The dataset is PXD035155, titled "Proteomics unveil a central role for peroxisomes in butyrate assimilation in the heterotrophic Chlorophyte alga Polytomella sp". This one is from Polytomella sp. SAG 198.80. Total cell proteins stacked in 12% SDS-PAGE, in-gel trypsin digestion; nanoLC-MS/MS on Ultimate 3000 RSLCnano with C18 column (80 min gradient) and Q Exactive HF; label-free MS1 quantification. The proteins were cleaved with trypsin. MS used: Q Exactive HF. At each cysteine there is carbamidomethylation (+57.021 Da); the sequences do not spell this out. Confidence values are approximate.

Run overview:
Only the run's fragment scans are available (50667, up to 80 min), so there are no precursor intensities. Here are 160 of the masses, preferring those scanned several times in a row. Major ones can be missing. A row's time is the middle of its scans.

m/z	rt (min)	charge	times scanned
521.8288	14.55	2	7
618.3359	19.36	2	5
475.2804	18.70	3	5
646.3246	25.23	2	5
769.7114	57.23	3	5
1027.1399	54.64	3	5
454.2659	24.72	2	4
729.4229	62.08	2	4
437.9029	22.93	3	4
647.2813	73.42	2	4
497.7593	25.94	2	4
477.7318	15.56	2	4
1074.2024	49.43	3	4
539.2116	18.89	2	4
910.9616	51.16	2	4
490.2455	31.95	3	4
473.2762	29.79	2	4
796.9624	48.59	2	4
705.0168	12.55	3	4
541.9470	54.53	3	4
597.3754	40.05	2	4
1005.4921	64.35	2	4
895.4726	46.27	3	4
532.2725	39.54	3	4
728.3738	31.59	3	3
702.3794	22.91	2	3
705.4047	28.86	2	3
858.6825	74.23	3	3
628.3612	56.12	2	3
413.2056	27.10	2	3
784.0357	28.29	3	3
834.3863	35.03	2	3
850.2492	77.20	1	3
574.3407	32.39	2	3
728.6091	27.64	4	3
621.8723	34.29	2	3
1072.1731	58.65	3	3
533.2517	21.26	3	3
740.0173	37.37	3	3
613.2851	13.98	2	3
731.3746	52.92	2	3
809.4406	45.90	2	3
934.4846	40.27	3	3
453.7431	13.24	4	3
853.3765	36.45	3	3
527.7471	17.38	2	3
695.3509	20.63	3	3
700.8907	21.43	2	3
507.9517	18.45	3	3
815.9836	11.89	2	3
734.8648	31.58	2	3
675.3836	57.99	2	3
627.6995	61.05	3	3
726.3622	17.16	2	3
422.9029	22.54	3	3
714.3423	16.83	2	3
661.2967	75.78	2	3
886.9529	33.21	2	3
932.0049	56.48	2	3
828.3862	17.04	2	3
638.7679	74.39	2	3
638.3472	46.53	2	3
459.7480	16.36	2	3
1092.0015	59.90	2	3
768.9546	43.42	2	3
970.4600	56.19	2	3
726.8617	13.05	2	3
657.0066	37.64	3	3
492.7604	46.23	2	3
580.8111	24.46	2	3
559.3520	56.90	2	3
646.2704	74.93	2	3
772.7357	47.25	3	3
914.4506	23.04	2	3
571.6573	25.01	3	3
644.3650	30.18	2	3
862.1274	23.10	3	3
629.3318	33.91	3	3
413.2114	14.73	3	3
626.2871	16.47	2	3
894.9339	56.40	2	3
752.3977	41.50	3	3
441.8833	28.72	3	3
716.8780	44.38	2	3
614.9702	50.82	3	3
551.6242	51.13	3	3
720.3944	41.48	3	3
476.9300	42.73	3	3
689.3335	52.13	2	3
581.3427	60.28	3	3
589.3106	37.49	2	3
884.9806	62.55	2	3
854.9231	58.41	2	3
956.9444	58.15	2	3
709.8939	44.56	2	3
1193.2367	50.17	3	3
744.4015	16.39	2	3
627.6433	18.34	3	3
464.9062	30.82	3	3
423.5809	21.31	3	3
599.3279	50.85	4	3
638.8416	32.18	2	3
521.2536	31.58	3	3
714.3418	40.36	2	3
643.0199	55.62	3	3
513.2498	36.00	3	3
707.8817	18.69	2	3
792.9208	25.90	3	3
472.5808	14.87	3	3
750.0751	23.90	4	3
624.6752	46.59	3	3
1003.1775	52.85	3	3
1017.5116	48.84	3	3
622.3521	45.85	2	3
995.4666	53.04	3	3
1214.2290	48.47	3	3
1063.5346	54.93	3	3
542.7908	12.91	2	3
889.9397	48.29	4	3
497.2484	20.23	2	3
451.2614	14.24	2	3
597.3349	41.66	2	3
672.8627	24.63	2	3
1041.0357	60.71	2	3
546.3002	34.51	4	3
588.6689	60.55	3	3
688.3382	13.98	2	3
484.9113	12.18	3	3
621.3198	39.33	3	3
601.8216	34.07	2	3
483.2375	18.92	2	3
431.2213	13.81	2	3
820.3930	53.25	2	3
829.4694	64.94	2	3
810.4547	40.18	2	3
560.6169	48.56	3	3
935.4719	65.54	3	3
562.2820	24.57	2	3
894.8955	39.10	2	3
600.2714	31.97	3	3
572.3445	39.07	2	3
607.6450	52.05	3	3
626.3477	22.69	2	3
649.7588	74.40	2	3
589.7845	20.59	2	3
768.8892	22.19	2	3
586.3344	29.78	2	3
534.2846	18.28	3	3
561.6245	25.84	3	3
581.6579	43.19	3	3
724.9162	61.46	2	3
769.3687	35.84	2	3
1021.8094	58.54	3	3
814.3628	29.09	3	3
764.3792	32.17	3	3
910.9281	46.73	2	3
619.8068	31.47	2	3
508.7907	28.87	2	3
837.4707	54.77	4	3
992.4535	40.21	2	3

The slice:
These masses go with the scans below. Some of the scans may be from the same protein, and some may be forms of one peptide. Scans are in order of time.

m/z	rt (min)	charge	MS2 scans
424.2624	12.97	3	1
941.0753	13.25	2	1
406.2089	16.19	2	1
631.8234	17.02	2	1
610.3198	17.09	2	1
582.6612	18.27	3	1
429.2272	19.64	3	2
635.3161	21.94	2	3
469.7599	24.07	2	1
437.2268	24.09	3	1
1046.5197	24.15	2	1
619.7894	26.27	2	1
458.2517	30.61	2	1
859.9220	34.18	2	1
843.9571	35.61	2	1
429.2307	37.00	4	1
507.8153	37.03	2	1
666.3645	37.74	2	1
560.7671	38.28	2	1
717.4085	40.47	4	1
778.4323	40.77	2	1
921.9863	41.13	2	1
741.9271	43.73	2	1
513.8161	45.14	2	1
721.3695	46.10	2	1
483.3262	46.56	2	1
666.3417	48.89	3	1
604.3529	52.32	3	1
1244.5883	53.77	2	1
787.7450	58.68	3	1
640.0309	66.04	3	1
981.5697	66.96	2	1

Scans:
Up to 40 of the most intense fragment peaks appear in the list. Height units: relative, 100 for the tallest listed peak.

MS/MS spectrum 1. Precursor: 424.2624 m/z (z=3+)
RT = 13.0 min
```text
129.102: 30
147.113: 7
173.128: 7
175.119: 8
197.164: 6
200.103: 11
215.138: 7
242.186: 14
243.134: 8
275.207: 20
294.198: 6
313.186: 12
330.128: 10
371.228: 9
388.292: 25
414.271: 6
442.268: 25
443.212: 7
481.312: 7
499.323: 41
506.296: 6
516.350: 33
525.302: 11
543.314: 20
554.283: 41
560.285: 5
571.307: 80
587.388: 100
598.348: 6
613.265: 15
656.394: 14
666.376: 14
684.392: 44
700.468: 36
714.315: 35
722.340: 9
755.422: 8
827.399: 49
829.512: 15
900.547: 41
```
Marked peaks: {"y1": 147.113, "b5": 543.314, "b6": 656.394, "b8^2": 442.268, "b9^2": 506.296, "y1-18": 129.102, "y2-18": 242.186, "y3-17": 371.228, "b5-18": 525.302}
Plausible peptides:
1) TAEKLLLNQLK (prob. 85%)
2) none of these (prob. 15%)
Source protein: XPG N-terminal domain-containing protein (PPAR00522_LOCUS10573, A0A7S0V514, Polytomella parva)

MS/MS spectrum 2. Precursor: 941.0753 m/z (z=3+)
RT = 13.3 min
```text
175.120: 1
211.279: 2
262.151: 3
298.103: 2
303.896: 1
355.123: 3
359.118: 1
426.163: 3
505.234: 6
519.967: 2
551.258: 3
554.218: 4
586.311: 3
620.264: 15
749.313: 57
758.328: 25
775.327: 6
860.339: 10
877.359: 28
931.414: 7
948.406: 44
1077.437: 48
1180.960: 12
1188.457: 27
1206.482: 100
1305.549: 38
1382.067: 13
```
Marked peaks: {"y1": 175.120, "y2": 262.151, "y4": 505.234, "y5": 620.264, "y6": 749.313, "y7": 877.359, "y8": 948.406, "y9": 1077.437, "y10": 1206.482, "y11": 1305.549, "b8": 758.328, "y7-17": 860.339, "y10-18": 1188.457, "b3-18": 298.103, "b4-18": 355.123, "b5-18": 426.163, "b6-18": 554.218, "int EDN": 359.118}
Plausible peptides:
1) EGEGAQVSKAEEDNAVEEAQEDNESR as its M+1 isotope (prob. 85%)
2) none of these (prob. 15%)
Source protein: Uncharacterized protein (PPAR00522_LOCUS4891, A0A7S0UT21, Polytomella parva)

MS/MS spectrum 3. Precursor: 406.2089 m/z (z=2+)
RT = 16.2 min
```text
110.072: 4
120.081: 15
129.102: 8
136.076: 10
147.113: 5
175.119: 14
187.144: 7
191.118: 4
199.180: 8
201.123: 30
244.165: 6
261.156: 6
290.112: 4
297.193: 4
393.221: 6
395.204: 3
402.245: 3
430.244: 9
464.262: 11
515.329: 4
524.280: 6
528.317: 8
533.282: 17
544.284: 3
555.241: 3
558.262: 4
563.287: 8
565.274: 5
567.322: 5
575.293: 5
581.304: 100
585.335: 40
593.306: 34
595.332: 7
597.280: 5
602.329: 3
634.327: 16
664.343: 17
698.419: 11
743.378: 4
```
Marked peaks: {"y1": 175.119, "y3": 393.221, "y4": 464.262, "y5": 593.306, "y6": 664.343, "y5-18": 575.293, "a2": 191.118, "immonium F": 120.081}
Plausible peptides:
1) FAEAFAR (prob. 95%)
Source protein: Serine aminopeptidase S33 domain-containing protein (PPAR00522_LOCUS21020, A0A7S0VNT9, Polytomella parva)

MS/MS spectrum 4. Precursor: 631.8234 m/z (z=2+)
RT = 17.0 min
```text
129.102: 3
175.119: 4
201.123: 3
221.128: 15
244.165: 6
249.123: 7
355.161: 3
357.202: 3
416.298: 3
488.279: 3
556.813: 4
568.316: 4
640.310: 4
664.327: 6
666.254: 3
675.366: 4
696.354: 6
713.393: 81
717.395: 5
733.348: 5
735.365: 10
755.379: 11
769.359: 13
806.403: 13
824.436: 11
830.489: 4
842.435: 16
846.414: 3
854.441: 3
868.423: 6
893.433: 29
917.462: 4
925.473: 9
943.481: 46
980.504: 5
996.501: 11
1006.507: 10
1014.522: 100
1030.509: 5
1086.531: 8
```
Marked peaks: {"y1": 175.119, "y4": 488.279, "y6": 713.393, "y6^2": 357.202, "y7": 842.435, "y8": 943.481, "y9": 1014.522, "b2": 249.123, "y8-18": 925.473, "y9-18": 996.501, "a2": 221.128, "int EPQ": 355.161}
Plausible peptides:
1) TFATEPQEIAR (prob. 99%)
Source protein: ABC transmembrane type-1 domain-containing protein (PPAR00522_LOCUS7135, A0A7S0YDM0, Polytomella parva)
Likely interfering peptide: GTVLSAASESVSR (2+, m/z 632.33): y6 664.327, y7 735.365, y8 806.403, y9 893.433

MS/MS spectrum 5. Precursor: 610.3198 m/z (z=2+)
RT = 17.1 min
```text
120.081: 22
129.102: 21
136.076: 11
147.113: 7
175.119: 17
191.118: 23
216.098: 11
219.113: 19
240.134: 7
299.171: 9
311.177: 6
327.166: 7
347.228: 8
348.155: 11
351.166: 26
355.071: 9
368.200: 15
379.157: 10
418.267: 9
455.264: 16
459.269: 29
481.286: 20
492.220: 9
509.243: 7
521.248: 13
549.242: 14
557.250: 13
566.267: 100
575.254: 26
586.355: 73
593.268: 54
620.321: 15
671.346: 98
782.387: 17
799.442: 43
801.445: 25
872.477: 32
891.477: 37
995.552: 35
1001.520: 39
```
Marked peaks: {"y3": 347.228, "y4": 418.267, "y6": 586.355, "y8": 801.445, "y9": 872.477, "y10": 1001.520, "b2": 219.113, "b3": 348.155, "a2": 191.118, "int PAA": 240.134, "int PAAS": 327.166, "int PAASK": 455.264, "immonium F": 120.081}
Plausible peptides:
1) FAEATNPAASKL (prob. 99%)
Source protein: superoxide dismutase (PPAR00522_LOCUS19972, A0A7S0VK88, Polytomella parva)

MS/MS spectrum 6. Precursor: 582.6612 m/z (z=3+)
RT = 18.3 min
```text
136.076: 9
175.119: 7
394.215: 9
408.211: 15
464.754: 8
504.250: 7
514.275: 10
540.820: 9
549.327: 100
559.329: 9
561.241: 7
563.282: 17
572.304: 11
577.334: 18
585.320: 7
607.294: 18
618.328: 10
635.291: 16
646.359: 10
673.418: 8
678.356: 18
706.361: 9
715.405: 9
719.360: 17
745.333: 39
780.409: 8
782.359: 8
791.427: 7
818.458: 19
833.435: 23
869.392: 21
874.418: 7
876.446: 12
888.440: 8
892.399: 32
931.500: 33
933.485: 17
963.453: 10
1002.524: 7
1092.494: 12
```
Marked peaks: {"y5": 577.334, "b7": 678.356, "b8^2": 408.211, "b9^2": 464.754, "b12^2": 585.320, "b16-18^2": 791.427, "immonium Y": 136.076}
Plausible peptides:
1) HVVVEGGHLVAAPGYIK (prob. 90%)
Source protein: Elongation factor P (PPAR00522_LOCUS17136, A0A7S0YMX5, Polytomella parva)

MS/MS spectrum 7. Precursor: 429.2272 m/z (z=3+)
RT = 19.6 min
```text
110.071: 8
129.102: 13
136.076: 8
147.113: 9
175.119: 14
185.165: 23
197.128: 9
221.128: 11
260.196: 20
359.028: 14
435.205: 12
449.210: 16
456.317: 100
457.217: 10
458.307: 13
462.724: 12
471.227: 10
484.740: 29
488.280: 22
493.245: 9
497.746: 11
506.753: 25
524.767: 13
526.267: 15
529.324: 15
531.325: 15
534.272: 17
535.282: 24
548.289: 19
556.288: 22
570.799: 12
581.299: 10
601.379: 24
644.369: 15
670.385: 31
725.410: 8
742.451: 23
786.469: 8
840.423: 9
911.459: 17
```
Marked peaks: none made
Plausible peptides: no confident match

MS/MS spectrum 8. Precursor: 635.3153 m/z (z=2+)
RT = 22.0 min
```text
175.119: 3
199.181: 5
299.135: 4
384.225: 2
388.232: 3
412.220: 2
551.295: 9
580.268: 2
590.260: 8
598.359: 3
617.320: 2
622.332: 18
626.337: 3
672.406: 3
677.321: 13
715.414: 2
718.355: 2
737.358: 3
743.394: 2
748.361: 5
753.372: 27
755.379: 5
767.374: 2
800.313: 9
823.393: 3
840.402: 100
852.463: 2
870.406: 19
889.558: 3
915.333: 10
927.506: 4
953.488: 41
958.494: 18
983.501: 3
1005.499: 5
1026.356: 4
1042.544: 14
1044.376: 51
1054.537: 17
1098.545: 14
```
Marked peaks: {"y1": 175.119, "y4": 388.232, "y7": 753.372, "y8": 840.402, "y9": 953.488, "y10": 1054.537, "b4-18": 299.135, "b5-18": 412.220}
Plausible peptides:
1) GSATLSM(ox)AFAAAR (prob. 99%)
Source protein: Malate dehydrogenase (PPAR00522_LOCUS4260, A0A6U0UL10, Polytomella parva)

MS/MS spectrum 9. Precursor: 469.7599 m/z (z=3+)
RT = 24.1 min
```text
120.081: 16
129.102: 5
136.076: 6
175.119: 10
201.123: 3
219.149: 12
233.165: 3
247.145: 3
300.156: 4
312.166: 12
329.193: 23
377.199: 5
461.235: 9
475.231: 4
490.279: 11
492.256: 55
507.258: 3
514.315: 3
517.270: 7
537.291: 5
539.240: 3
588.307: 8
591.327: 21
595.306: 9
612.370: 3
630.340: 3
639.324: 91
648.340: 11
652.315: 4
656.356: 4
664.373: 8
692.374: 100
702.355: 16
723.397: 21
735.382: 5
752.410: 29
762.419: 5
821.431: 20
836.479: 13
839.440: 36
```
Marked peaks: none made
Plausible peptides: unidentified
Some peaks fit a peptide that may have been co-isolated: VFTTLAMR (2+, m/z 469.76): y1 175.119, b2 247.145, y3 377.199, y4 490.279, y5 591.327, y6 692.374, y7 839.440

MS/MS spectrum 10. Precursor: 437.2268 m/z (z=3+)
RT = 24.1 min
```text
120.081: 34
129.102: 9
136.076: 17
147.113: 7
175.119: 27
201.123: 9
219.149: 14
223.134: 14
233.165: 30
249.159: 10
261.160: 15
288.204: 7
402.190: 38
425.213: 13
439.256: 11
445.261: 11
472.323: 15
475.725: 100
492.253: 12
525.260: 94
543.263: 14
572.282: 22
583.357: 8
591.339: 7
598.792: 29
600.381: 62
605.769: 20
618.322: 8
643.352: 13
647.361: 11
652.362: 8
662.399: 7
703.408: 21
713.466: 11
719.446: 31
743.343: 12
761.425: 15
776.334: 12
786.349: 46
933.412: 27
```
Marked peaks: none made
Plausible peptides: no reliable match

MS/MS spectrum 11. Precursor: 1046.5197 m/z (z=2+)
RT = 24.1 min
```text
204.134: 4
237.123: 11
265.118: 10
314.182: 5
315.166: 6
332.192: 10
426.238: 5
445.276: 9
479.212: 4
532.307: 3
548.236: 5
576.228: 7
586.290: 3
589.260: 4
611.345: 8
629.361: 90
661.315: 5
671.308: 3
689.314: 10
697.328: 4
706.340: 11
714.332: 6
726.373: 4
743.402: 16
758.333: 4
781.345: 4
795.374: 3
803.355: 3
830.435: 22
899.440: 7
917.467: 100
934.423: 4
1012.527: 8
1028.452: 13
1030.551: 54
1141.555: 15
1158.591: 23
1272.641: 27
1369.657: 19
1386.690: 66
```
Marked peaks: {"y2": 204.134, "y3": 332.192, "y4": 445.276, "y5": 532.307, "y6": 629.361, "y7": 743.402, "y8": 830.435, "y9": 917.467, "y10": 1030.551, "y12": 1272.641, "y13": 1386.690, "b2": 265.118, "b4": 479.212, "b6": 706.340, "b8": 934.423, "y3-18": 314.182, "y3-17": 315.166, "y6-18": 611.345, "y7-17": 726.373, "y13-17": 1369.657, "b5-17": 576.228, "b6-17": 689.314, "b7-17": 803.355, "a2": 237.123}
Plausible peptides:
1) TYVDNLNNQISSNPSLQGK (prob. 99%)
Source protein: superoxide dismutase (PPAR00522_LOCUS19972, A0A7S0VK88, Polytomella parva)

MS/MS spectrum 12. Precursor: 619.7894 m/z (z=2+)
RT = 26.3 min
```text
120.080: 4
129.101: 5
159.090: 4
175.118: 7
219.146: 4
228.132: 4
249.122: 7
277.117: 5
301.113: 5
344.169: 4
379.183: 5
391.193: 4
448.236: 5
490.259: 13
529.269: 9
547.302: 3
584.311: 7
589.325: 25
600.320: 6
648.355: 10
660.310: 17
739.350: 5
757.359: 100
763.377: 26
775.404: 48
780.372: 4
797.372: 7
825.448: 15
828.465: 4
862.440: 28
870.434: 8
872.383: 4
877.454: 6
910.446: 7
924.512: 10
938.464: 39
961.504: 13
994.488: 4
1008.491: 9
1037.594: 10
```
Marked peaks: {"y1": 175.118, "y3": 391.193, "y4": 490.259, "y5": 589.325, "y6": 775.404, "y7": 938.464, "b3": 301.113, "immonium W": 159.090}
Plausible peptides:
1) DGQYWVVTDR (prob. 98%)
Source protein: 1-(5-phosphoribosyl)-5-[(5-phosphoribosylamino)methylideneamino] imidazole-4-carboxamide isomerase HISN3, chloroplastic (PPAR00522_LOCUS1369, A0A7S0YA08, Polytomella parva)
Likely interfering peptide: WGKPSVTNLDPMEQPR (3+, m/z 618.97): y4 529.269, y5 660.310, y6 757.359, y7 872.383

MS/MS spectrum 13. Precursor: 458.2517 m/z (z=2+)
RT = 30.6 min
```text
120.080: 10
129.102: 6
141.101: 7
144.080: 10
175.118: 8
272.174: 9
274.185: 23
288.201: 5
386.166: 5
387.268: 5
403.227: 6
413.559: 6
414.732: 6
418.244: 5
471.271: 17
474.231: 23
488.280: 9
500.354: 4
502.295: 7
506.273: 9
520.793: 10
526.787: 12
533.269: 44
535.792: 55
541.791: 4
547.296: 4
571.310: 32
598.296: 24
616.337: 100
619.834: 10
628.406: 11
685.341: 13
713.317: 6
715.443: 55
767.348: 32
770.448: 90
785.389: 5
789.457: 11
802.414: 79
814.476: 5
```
Marked peaks: {"y1": 175.118, "y2": 274.185, "y4": 502.295, "y5": 616.337, "y6": 802.414, "y6-17": 785.389, "a2": 272.174}
Plausible peptides:
1) IWNLDVR (prob. 99%)
Source protein: Anaphase-promoting complex subunit 4 WD40 domain-containing protein (PPAR00522_LOCUS21298, A0A7S0VPH3, Polytomella parva)

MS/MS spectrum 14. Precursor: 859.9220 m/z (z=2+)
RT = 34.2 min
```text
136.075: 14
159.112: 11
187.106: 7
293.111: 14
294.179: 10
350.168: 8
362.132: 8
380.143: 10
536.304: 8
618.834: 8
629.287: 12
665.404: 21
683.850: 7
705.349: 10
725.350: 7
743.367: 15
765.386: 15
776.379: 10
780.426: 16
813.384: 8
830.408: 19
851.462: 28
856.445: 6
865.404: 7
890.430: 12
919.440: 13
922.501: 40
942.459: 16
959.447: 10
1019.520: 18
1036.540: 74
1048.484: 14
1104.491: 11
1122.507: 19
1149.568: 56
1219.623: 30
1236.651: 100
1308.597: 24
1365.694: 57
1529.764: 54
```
Marked peaks: {"y6": 705.349, "y8": 919.440, "y9": 1048.484}
Plausible peptides:
1) LLDDLTEDVDVTQSR (prob. 60%)
2) none of these (prob. 40%)
Source protein: t-SNARE coiled-coil homology domain-containing protein (PPAR00522_LOCUS6735, A0A7S0YDD8, Polytomella parva), if the peptide is right

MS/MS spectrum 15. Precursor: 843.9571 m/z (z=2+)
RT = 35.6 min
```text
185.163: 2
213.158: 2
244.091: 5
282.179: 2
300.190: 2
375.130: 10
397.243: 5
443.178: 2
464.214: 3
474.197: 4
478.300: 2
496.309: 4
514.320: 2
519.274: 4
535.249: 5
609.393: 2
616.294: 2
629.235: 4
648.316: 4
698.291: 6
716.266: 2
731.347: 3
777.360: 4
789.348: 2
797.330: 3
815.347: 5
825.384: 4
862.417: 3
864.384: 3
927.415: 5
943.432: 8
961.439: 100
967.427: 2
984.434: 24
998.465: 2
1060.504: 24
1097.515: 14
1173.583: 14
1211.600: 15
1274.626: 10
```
Marked peaks: {"y5": 519.274, "y6": 648.316, "y7": 777.360, "y8": 864.384, "y9": 961.439, "y10": 1060.504, "y11": 1173.583, "b2": 213.158, "b3": 300.190, "b5": 514.320, "y9-18": 943.432, "b3-18": 282.179, "b5-18": 496.309, "b6-18": 609.393, "a2": 185.163, "int LVPS": 397.243, "int PSEEGE": 629.235}
Plausible peptides:
1) LVSLTLVPSEEGESVK (prob. 99%)
Source protein: Uncharacterized protein (PPAR00522_LOCUS4891, A0A7S0UT21, Polytomella parva)

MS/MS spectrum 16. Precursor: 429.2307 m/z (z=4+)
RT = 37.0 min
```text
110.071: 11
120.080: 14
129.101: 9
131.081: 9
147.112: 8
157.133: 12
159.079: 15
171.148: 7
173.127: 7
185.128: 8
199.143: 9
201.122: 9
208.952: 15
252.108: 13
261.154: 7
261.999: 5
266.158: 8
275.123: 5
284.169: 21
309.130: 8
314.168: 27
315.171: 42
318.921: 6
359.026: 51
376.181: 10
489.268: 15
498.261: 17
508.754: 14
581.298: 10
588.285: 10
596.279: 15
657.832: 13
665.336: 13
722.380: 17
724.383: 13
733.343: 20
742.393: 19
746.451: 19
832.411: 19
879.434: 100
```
Marked peaks: none made
Plausible peptides: unknown

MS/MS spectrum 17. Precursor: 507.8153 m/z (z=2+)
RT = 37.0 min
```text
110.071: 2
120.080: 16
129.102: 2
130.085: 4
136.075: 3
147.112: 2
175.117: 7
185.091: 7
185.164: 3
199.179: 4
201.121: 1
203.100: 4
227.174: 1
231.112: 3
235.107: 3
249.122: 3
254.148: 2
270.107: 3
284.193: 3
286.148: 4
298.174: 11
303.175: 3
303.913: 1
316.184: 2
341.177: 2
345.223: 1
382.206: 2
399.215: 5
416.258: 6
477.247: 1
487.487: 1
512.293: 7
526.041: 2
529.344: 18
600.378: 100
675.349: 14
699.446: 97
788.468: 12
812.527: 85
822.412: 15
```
Marked peaks: {"y1": 175.117, "y2": 303.175, "y3": 416.258, "y4": 529.344, "y5": 600.378, "y6": 699.446, "y7": 812.527, "b2": 203.100, "b3": 316.184, "y2-17": 286.148, "b2-18": 185.091, "b3-18": 298.174, "int LL-28": 199.179, "int LL": 227.174, "int LVA": 284.193}
Plausible peptides:
1) TTLVALLQR (prob. 99%)
Source protein: ABC transmembrane type-1 domain-containing protein (PPAR00522_LOCUS7135, A0A7S0YDM0, Polytomella parva)

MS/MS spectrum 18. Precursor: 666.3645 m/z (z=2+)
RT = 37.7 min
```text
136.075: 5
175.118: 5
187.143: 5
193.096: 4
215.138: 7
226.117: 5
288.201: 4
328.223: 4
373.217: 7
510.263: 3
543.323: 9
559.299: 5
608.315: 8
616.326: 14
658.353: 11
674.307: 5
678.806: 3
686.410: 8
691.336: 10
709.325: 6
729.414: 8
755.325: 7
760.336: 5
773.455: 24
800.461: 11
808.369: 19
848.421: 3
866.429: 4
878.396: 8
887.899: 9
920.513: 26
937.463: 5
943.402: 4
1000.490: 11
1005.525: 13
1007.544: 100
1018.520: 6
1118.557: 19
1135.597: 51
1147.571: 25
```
Marked peaks: {"y1": 175.118, "y2": 288.201, "y6": 686.410, "y8": 920.513, "y9": 1007.544, "y10": 1135.597, "y10-18^2": 559.299, "y11-17^2": 608.315, "int PQ": 226.117}
Plausible peptides:
1) VPQSFSGLVELR (prob. 99%)
Source protein: ABC transmembrane type-1 domain-containing protein (PPAR00522_LOCUS7135, A0A7S0YDM0, Polytomella parva)

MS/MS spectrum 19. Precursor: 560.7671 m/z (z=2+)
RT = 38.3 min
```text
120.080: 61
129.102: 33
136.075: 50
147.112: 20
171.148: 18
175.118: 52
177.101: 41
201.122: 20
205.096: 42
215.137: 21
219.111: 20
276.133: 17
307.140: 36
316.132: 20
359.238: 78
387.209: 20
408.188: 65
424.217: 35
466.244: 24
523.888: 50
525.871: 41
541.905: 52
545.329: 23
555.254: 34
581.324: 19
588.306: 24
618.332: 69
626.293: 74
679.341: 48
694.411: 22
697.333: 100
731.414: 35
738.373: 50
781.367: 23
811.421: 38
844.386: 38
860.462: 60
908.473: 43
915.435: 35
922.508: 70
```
Marked peaks: {"y1": 147.112, "y2": 307.140, "y3": 408.188, "y4": 555.254, "y5": 626.293, "y6": 697.333, "y7": 844.386, "y8": 915.435, "b2": 205.096, "b3": 276.133, "y1-18": 129.102, "a2": 177.101, "immonium F": 120.080}
Plausible peptides:
1) GFAFAAFTCK as its M+1 isotope (prob. 99%)
Source protein: RRM domain-containing protein (PPAR00522_LOCUS19875, A0A7S0VG84, Polytomella parva)

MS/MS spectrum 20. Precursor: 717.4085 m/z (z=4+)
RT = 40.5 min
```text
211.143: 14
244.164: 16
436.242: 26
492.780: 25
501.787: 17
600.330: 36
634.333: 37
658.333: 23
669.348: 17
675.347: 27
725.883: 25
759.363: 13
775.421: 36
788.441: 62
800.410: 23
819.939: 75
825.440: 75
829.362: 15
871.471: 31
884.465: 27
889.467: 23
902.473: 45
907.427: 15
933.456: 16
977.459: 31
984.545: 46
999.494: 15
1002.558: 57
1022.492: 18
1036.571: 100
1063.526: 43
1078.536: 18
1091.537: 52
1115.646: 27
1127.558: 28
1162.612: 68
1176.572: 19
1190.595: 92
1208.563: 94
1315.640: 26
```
Marked peaks: {"y6": 600.330, "y8": 825.440, "y12^2": 658.333, "y15^2": 819.939, "b2": 211.143, "b9": 788.441, "b11": 1002.558, "b11^2": 501.787, "b12": 1115.646, "y10-64": 1036.571, "b11-18": 984.545, "b11-18^2": 492.780}
Plausible peptides:
1) IPVVGGHAGITILPLISQM(ox)KPQPAEVGK (prob. 90%)
Source protein: Malate dehydrogenase (PPAR00522_LOCUS4260, A0A6U0UL10, Polytomella parva)

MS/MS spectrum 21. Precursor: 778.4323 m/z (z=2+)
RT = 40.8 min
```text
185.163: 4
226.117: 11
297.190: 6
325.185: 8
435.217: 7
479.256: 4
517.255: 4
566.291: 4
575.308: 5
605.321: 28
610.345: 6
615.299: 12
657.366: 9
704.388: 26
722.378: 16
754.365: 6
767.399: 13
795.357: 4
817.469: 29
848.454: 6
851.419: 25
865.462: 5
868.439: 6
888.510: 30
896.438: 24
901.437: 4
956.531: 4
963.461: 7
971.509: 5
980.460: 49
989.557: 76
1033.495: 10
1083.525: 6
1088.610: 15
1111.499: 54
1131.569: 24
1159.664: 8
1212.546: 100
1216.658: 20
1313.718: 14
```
Marked peaks: {"y5": 435.217, "y7": 605.321, "y8": 704.388, "y9": 817.469, "y10": 888.510, "y11": 989.557, "y12": 1088.610, "y13": 1159.664, "y15": 1313.718, "y15^2": 657.366, "int PGA": 226.117, "int PGAV": 325.185}
Plausible peptides:
1) LEPGAVTALVGLSGSGK (prob. 99%)
Source protein: ABC transmembrane type-1 domain-containing protein (PPAR00522_LOCUS7135, A0A7S0YDM0, Polytomella parva)

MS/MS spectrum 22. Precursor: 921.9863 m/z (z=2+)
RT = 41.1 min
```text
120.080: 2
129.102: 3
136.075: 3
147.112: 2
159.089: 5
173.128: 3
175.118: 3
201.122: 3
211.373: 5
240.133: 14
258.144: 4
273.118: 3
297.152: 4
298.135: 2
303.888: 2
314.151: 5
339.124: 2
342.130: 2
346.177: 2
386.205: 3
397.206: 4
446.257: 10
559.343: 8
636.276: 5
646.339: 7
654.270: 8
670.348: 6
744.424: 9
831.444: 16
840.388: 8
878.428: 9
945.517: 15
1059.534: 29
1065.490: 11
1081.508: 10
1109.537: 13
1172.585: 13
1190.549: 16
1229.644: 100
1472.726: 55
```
Marked peaks: {"y1": 147.112, "y4": 446.257, "y5": 559.343, "y7": 744.424, "y8": 831.444, "y10": 1059.534, "y12": 1229.644, "y14": 1472.726, "b3": 258.144, "y1-18": 129.102, "b3-18": 240.133, "int TV-28": 173.128, "int TV": 201.122, "int SGQ": 273.118, "immonium W": 159.089}
Plausible peptides:
1) GTVIGWGLNNSGQLGLEK (prob. 99%)
Source protein: RCC1-like domain-containing protein (PPAR00522_LOCUS16651, A0A7S0VH72, Polytomella parva)

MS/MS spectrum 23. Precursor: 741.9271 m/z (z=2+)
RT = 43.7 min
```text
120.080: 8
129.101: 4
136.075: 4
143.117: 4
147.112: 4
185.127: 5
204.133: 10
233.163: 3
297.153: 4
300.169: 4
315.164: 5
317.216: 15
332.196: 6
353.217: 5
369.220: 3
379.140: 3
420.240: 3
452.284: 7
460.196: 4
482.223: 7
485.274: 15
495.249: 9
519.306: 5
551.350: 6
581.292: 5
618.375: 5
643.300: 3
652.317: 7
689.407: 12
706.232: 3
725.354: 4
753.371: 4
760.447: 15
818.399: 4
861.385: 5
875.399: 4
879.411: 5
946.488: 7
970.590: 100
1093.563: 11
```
Marked peaks: {"y1": 147.112, "y4": 420.240, "y5": 519.306, "y6": 618.375, "y7": 689.407, "y8": 760.447, "y10": 970.590, "y1-18": 129.101, "b6-18": 495.249, "a2": 143.117, "int LA": 185.127, "int PLAA": 353.217, "int PLAAV": 452.284, "int PLAAVV": 551.350}
Plausible peptides:
1) GIGN(deam)GLPLAAVVTTAK (prob. 90%)
Source protein: alanine--glyoxylate transaminase (PPAR00522_LOCUS1569, A0A6U0TKB8, Polytomella parva)

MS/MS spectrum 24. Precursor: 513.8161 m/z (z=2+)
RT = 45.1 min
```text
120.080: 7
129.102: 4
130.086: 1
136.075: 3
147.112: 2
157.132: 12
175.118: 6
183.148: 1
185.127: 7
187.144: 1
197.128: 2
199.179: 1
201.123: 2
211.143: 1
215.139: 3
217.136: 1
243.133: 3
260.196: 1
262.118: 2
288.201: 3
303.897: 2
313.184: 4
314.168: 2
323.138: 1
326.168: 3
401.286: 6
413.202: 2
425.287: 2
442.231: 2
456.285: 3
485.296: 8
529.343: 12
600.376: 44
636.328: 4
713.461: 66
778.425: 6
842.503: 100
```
Marked peaks: {"y1": 175.118, "y2": 288.201, "y3": 401.286, "y4": 529.343, "y5": 600.376, "y6": 713.461, "y7": 842.503, "b2": 185.127, "b3": 314.168, "a2": 157.132, "int LE-28": 215.139, "int LE": 243.133, "int LAQ": 313.184}
Plausible peptides:
1) ALELAQLLR (prob. 99%)
Source protein: PX domain-containing protein (PPAR00522_LOCUS14854, A0A7S0V9A4, Polytomella parva)

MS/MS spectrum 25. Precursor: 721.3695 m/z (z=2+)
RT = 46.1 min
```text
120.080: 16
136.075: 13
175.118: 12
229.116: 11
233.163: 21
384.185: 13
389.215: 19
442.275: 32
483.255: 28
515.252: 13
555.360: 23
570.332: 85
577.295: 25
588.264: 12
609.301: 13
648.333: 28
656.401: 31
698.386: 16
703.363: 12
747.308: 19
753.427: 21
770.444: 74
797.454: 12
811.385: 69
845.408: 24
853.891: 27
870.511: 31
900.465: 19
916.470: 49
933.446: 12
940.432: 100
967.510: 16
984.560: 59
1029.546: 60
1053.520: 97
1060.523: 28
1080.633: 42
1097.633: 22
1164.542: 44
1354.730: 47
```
Marked peaks: {"y5": 577.295, "y6": 648.333, "y8": 940.432, "y9": 1053.520, "b3": 389.215, "y10-17": 1164.542, "a2": 233.163, "immonium F": 120.080, "immonium Y": 136.075}
Plausible peptides:
1) LFQIEYAMEAVK (prob. 90%)
Source protein: Proteasome subunit alpha type (PPAR00522_LOCUS9198, A0A7S0V2Z9, Polytomella parva)

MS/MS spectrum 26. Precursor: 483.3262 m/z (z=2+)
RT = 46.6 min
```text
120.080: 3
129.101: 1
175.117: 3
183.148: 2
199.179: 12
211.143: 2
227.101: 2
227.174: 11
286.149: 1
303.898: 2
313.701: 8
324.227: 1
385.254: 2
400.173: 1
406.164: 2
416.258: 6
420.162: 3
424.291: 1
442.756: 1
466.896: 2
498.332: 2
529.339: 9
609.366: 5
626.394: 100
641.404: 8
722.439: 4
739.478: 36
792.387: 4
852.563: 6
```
Marked peaks: {"y1": 175.117, "y3": 416.258, "y4": 529.339, "y5": 626.394, "y5^2": 313.701, "y6": 739.478, "y7": 852.563, "b2": 227.174, "y2-17": 286.149, "y5-17": 609.366, "a2": 199.179, "int LP-28": 183.148, "int LP": 211.143, "int LLP": 324.227}
Plausible peptides:
1) LLLPLLQR (prob. 99%)
Source protein: Vta1/callose synthase N-terminal domain-containing protein (PPAR00522_LOCUS19140, A0A7S0VF18, Polytomella parva)

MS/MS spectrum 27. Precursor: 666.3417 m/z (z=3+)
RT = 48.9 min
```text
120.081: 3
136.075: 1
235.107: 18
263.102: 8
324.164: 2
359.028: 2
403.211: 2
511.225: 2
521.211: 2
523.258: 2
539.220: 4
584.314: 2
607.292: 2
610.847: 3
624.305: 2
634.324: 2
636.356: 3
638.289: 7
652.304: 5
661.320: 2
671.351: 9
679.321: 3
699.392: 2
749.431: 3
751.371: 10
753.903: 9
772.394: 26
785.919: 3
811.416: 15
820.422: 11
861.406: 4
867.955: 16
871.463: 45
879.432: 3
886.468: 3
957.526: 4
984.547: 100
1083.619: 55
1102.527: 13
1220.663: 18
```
Marked peaks: {"y4": 584.314, "y5": 671.351, "y6": 772.394, "y7": 871.463, "y8": 984.547, "y9": 1083.619, "y10": 1220.663, "y10^2": 610.847, "y14^2": 753.903, "y15^2": 811.416, "y16^2": 867.955, "b2": 263.102, "a2": 235.107, "int SHV": 324.164, "immonium F": 120.081, "immonium Y": 136.075}
Plausible peptides:
1) DFLDAGASHVIVTSYVFR (prob. 99%)
Source protein: 1-(5-phosphoribosyl)-5-[(5-phosphoribosylamino)methylideneamino] imidazole-4-carboxamide isomerase HISN3, chloroplastic (PPAR00522_LOCUS1369, A0A7S0YA08, Polytomella parva)

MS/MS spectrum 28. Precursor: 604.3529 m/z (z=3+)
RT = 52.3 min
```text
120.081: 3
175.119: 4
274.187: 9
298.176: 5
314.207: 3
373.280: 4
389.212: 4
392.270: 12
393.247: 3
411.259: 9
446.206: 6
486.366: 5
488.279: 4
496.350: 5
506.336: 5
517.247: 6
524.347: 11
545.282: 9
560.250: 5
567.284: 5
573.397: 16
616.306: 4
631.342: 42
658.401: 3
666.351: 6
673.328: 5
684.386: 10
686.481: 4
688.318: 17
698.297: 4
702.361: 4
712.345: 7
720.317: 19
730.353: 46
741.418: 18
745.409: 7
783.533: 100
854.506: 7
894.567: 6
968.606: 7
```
Marked peaks: {"y3": 373.280, "y4": 486.366, "y5": 573.397, "y6": 686.481, "y7": 783.533, "y7^2": 392.270, "y9": 968.606, "b7": 616.306, "b8": 673.328, "b9": 730.353, "y8-17": 894.567, "b9-18": 712.345, "a9": 702.361, "int PLS": 298.176, "int LSL": 314.207, "int PLSL": 411.259, "int PLSLL": 524.347}
Plausible peptides:
1) VAVM(ox)GAAGGIGQPLSLLLK (prob. 99%)
Source protein: Malate dehydrogenase (PPAR00522_LOCUS4260, A0A6U0UL10, Polytomella parva)

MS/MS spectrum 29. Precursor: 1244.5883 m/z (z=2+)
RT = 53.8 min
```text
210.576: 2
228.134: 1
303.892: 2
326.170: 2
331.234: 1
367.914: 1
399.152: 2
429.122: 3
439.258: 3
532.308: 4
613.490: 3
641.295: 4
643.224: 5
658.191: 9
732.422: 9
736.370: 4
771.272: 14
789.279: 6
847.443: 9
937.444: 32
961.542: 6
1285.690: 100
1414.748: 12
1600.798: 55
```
Marked peaks: {"y3": 331.234, "y5": 532.308, "y7": 732.422, "y8": 847.443, "y12": 1285.690, "y13": 1414.748, "y14": 1600.798, "b7": 789.279, "b4-18": 429.122, "b6-18": 658.191, "b7-18": 771.272, "int NI": 228.134, "int EPV": 326.170}
Plausible peptides:
1) ESDDDNIVWEPVEIDSLSNIAK (prob. 90%)
Source protein: RCC1-like domain-containing protein (PPAR00522_LOCUS16651, A0A7S0VH72, Polytomella parva)

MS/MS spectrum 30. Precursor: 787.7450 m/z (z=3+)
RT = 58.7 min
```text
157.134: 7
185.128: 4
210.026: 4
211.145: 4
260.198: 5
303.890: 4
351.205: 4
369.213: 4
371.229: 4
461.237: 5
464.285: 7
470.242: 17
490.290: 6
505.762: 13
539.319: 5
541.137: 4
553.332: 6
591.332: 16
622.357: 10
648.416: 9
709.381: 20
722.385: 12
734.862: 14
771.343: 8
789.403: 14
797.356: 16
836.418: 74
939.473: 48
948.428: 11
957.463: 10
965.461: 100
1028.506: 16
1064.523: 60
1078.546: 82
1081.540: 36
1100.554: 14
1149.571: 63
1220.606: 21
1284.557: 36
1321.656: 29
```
Marked peaks: {"y2": 260.198, "y4": 490.290, "y5": 591.332, "y6": 722.385, "y7": 836.418, "y8": 965.461, "y9": 1078.546, "y10": 1149.571, "y11": 1220.606, "y12": 1321.656, "b2": 185.128, "b6": 553.332, "y3-18": 371.229, "y8-17": 948.428, "b7-18": 648.416, "a2": 157.134, "int LP": 211.145, "int PLGT": 369.213}
Plausible peptides:
1) ALPLGTLSASETAALENMTTELK (prob. 99%)
Source protein: Malate dehydrogenase (PPAR00522_LOCUS4260, A0A6U0UL10, Polytomella parva)

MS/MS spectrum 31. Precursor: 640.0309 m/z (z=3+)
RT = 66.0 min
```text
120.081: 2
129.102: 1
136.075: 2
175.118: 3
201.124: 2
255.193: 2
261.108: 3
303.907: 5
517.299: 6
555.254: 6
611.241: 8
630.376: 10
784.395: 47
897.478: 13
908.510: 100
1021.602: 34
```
Marked peaks: {"y1": 175.118, "y6": 784.395, "y7": 897.478, "b8": 908.510, "b9": 1021.602, "immonium F": 120.081, "immonium Y": 136.075}
Plausible peptides:
1) IRPALLEDLLGLFYER (prob. 90%)
Source protein: DNA-directed RNA polymerase I subunit rpa49 (PPAR00522_LOCUS1616, A0A7S0URT1, Polytomella parva)

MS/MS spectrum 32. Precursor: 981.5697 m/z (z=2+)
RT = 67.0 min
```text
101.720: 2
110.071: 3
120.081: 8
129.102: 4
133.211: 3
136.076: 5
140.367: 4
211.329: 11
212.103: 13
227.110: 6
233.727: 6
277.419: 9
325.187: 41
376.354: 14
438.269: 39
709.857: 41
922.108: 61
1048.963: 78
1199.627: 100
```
Marked peaks: {"y11": 1199.627, "b4": 438.269, "y1-18": 129.102, "int LPN": 325.187, "immonium F": 120.081, "immonium Y": 136.076}
Plausible peptides:
1) LLPNLLVVYFTEIGATAK (prob. 35%)
2) none of these (prob. 65%)
Source protein: DNA-directed RNA polymerase I subunit rpa49 (PPAR00522_LOCUS1616, A0A7S0URT1, Polytomella parva), if the peptide is right

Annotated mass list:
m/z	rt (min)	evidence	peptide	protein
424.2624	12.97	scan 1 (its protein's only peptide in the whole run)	TAEKLLLNQLK	XPG N-terminal domain-containing protein (A0A7S0V514) (rests on one peptide)
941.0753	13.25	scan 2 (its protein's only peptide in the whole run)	EGEGAQVSKAEEDNAVEEAQEDNESR as its M+1 isotope	Uncharacterized protein (A0A7S0UT21) (rests on one peptide)
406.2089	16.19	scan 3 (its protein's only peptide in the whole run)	FAEAFAR	Serine aminopeptidase S33 domain-containing protein (A0A7S0VNT9) (rests on one peptide)
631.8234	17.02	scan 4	TFATEPQEIAR	ABC transmembrane type-1 domain-containing protein (A0A7S0YDM0)
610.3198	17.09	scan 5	FAEATNPAASKL	superoxide dismutase (A0A7S0VK88)
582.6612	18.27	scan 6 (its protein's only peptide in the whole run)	HVVVEGGHLVAAPGYIK	Elongation factor P (A0A7S0YMX5) (rests on one peptide)
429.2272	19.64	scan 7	unlabelled	-
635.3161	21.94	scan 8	GSATLSM(ox)AFAAAR	Malate dehydrogenase (A0A6U0UL10)
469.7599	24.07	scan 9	unlabelled	-
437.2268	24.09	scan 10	unlabelled	-
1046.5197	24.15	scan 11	TYVDNLNNQISSNPSLQGK	superoxide dismutase (A0A7S0VK88)
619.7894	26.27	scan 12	DGQYWVVTDR	1-(5-phosphoribosyl)-5-[(5-phosphoribosylamino)methylideneamino] imidazole-4-carboxamide isomerase HISN3, chloroplastic (A0A7S0YA08)
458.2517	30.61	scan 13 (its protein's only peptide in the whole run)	IWNLDVR	Anaphase-promoting complex subunit 4 WD40 domain-containing protein (A0A7S0VPH3) (rests on one peptide)
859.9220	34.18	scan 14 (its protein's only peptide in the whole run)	LLDDLTEDVDVTQSR (uncertain)	t-SNARE coiled-coil homology domain-containing protein (A0A7S0YDD8), if the peptide is right (rests on one peptide)
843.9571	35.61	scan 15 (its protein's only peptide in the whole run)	LVSLTLVPSEEGESVK	Uncharacterized protein (A0A7S0UT21) (rests on one peptide)
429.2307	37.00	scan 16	unlabelled	-
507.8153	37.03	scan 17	TTLVALLQR	ABC transmembrane type-1 domain-containing protein (A0A7S0YDM0)
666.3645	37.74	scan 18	VPQSFSGLVELR	ABC transmembrane type-1 domain-containing protein (A0A7S0YDM0)
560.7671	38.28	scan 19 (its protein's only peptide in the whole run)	GFAFAAFTCK as its M+1 isotope	RRM domain-containing protein (A0A7S0VG84) (rests on one peptide)
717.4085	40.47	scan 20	IPVVGGHAGITILPLISQM(ox)KPQPAEVGK	Malate dehydrogenase (A0A6U0UL10)
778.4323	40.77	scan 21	LEPGAVTALVGLSGSGK	ABC transmembrane type-1 domain-containing protein (A0A7S0YDM0)
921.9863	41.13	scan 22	GTVIGWGLNNSGQLGLEK	RCC1-like domain-containing protein (A0A7S0VH72)
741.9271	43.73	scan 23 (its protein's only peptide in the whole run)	GIGN(deam)GLPLAAVVTTAK	alanine--glyoxylate transaminase (A0A6U0TKB8) (rests on one peptide)
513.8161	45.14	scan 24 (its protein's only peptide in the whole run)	ALELAQLLR	PX domain-containing protein (A0A7S0V9A4) (rests on one peptide)
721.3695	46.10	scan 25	LFQIEYAMEAVK	Proteasome subunit alpha type (A0A7S0V2Z9)
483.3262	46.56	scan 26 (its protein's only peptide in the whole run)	LLLPLLQR	Vta1/callose synthase N-terminal domain-containing protein (A0A7S0VF18) (rests on one peptide)
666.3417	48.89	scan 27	DFLDAGASHVIVTSYVFR	1-(5-phosphoribosyl)-5-[(5-phosphoribosylamino)methylideneamino] imidazole-4-carboxamide isomerase HISN3, chloroplastic (A0A7S0YA08)
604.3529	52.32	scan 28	VAVM(ox)GAAGGIGQPLSLLLK	Malate dehydrogenase (A0A6U0UL10)
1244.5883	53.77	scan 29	ESDDDNIVWEPVEIDSLSNIAK	RCC1-like domain-containing protein (A0A7S0VH72)
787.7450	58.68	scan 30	ALPLGTLSASETAALENMTTELK	Malate dehydrogenase (A0A6U0UL10)
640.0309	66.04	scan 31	IRPALLEDLLGLFYER	DNA-directed RNA polymerase I subunit rpa49 (A0A7S0URT1)
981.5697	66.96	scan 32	LLPNLLVVYFTEIGATAK (only a guess)	DNA-directed RNA polymerase I subunit rpa49 (A0A7S0URT1), if the peptide is right

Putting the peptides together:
- Scans 2 and 15: 2 peptides of Uncharacterized protein (PPAR00522_LOCUS4891, A0A7S0UT21, Polytomella parva). These scans cover residues 29-54 and 76-91 of its 98 residues.
- Scans 4, 17, 18 and 21: 4 peptides of ABC transmembrane type-1 domain-containing protein (PPAR00522_LOCUS7135, A0A7S0YDM0, Polytomella parva). These scans cover residues 310-320, 426-437 and 459-484 of its 531 residues.
- Scans 5 and 11: 2 peptides of superoxide dismutase (PPAR00522_LOCUS19972, A0A7S0VK88, Polytomella parva). These scans cover residues 106-124 and 270-281 of its 281 residues.
- Scans 8, 20, 28 and 30: 4 peptides of Malate dehydrogenase (PPAR00522_LOCUS4260, A0A6U0UL10, Polytomella parva). These scans cover residues 21-39, 189-216, 245-257 and 312-334 of its 364 residues.
- Scans 12 and 27: 2 peptides of 1-(5-phosphoribosyl)-5-[(5-phosphoribosylamino)methylideneamino] imidazole-4-carboxamide isomerase HISN3, chloroplastic (PPAR00522_LOCUS1369, A0A7S0YA08, Polytomella parva). These scans cover residues 135-152 and 183-192 of its 298 residues.
- Scans 22 and 29: 2 peptides of RCC1-like domain-containing protein (PPAR00522_LOCUS16651, A0A7S0VH72, Polytomella parva). These scans cover residues 99-138 of its 306 residues.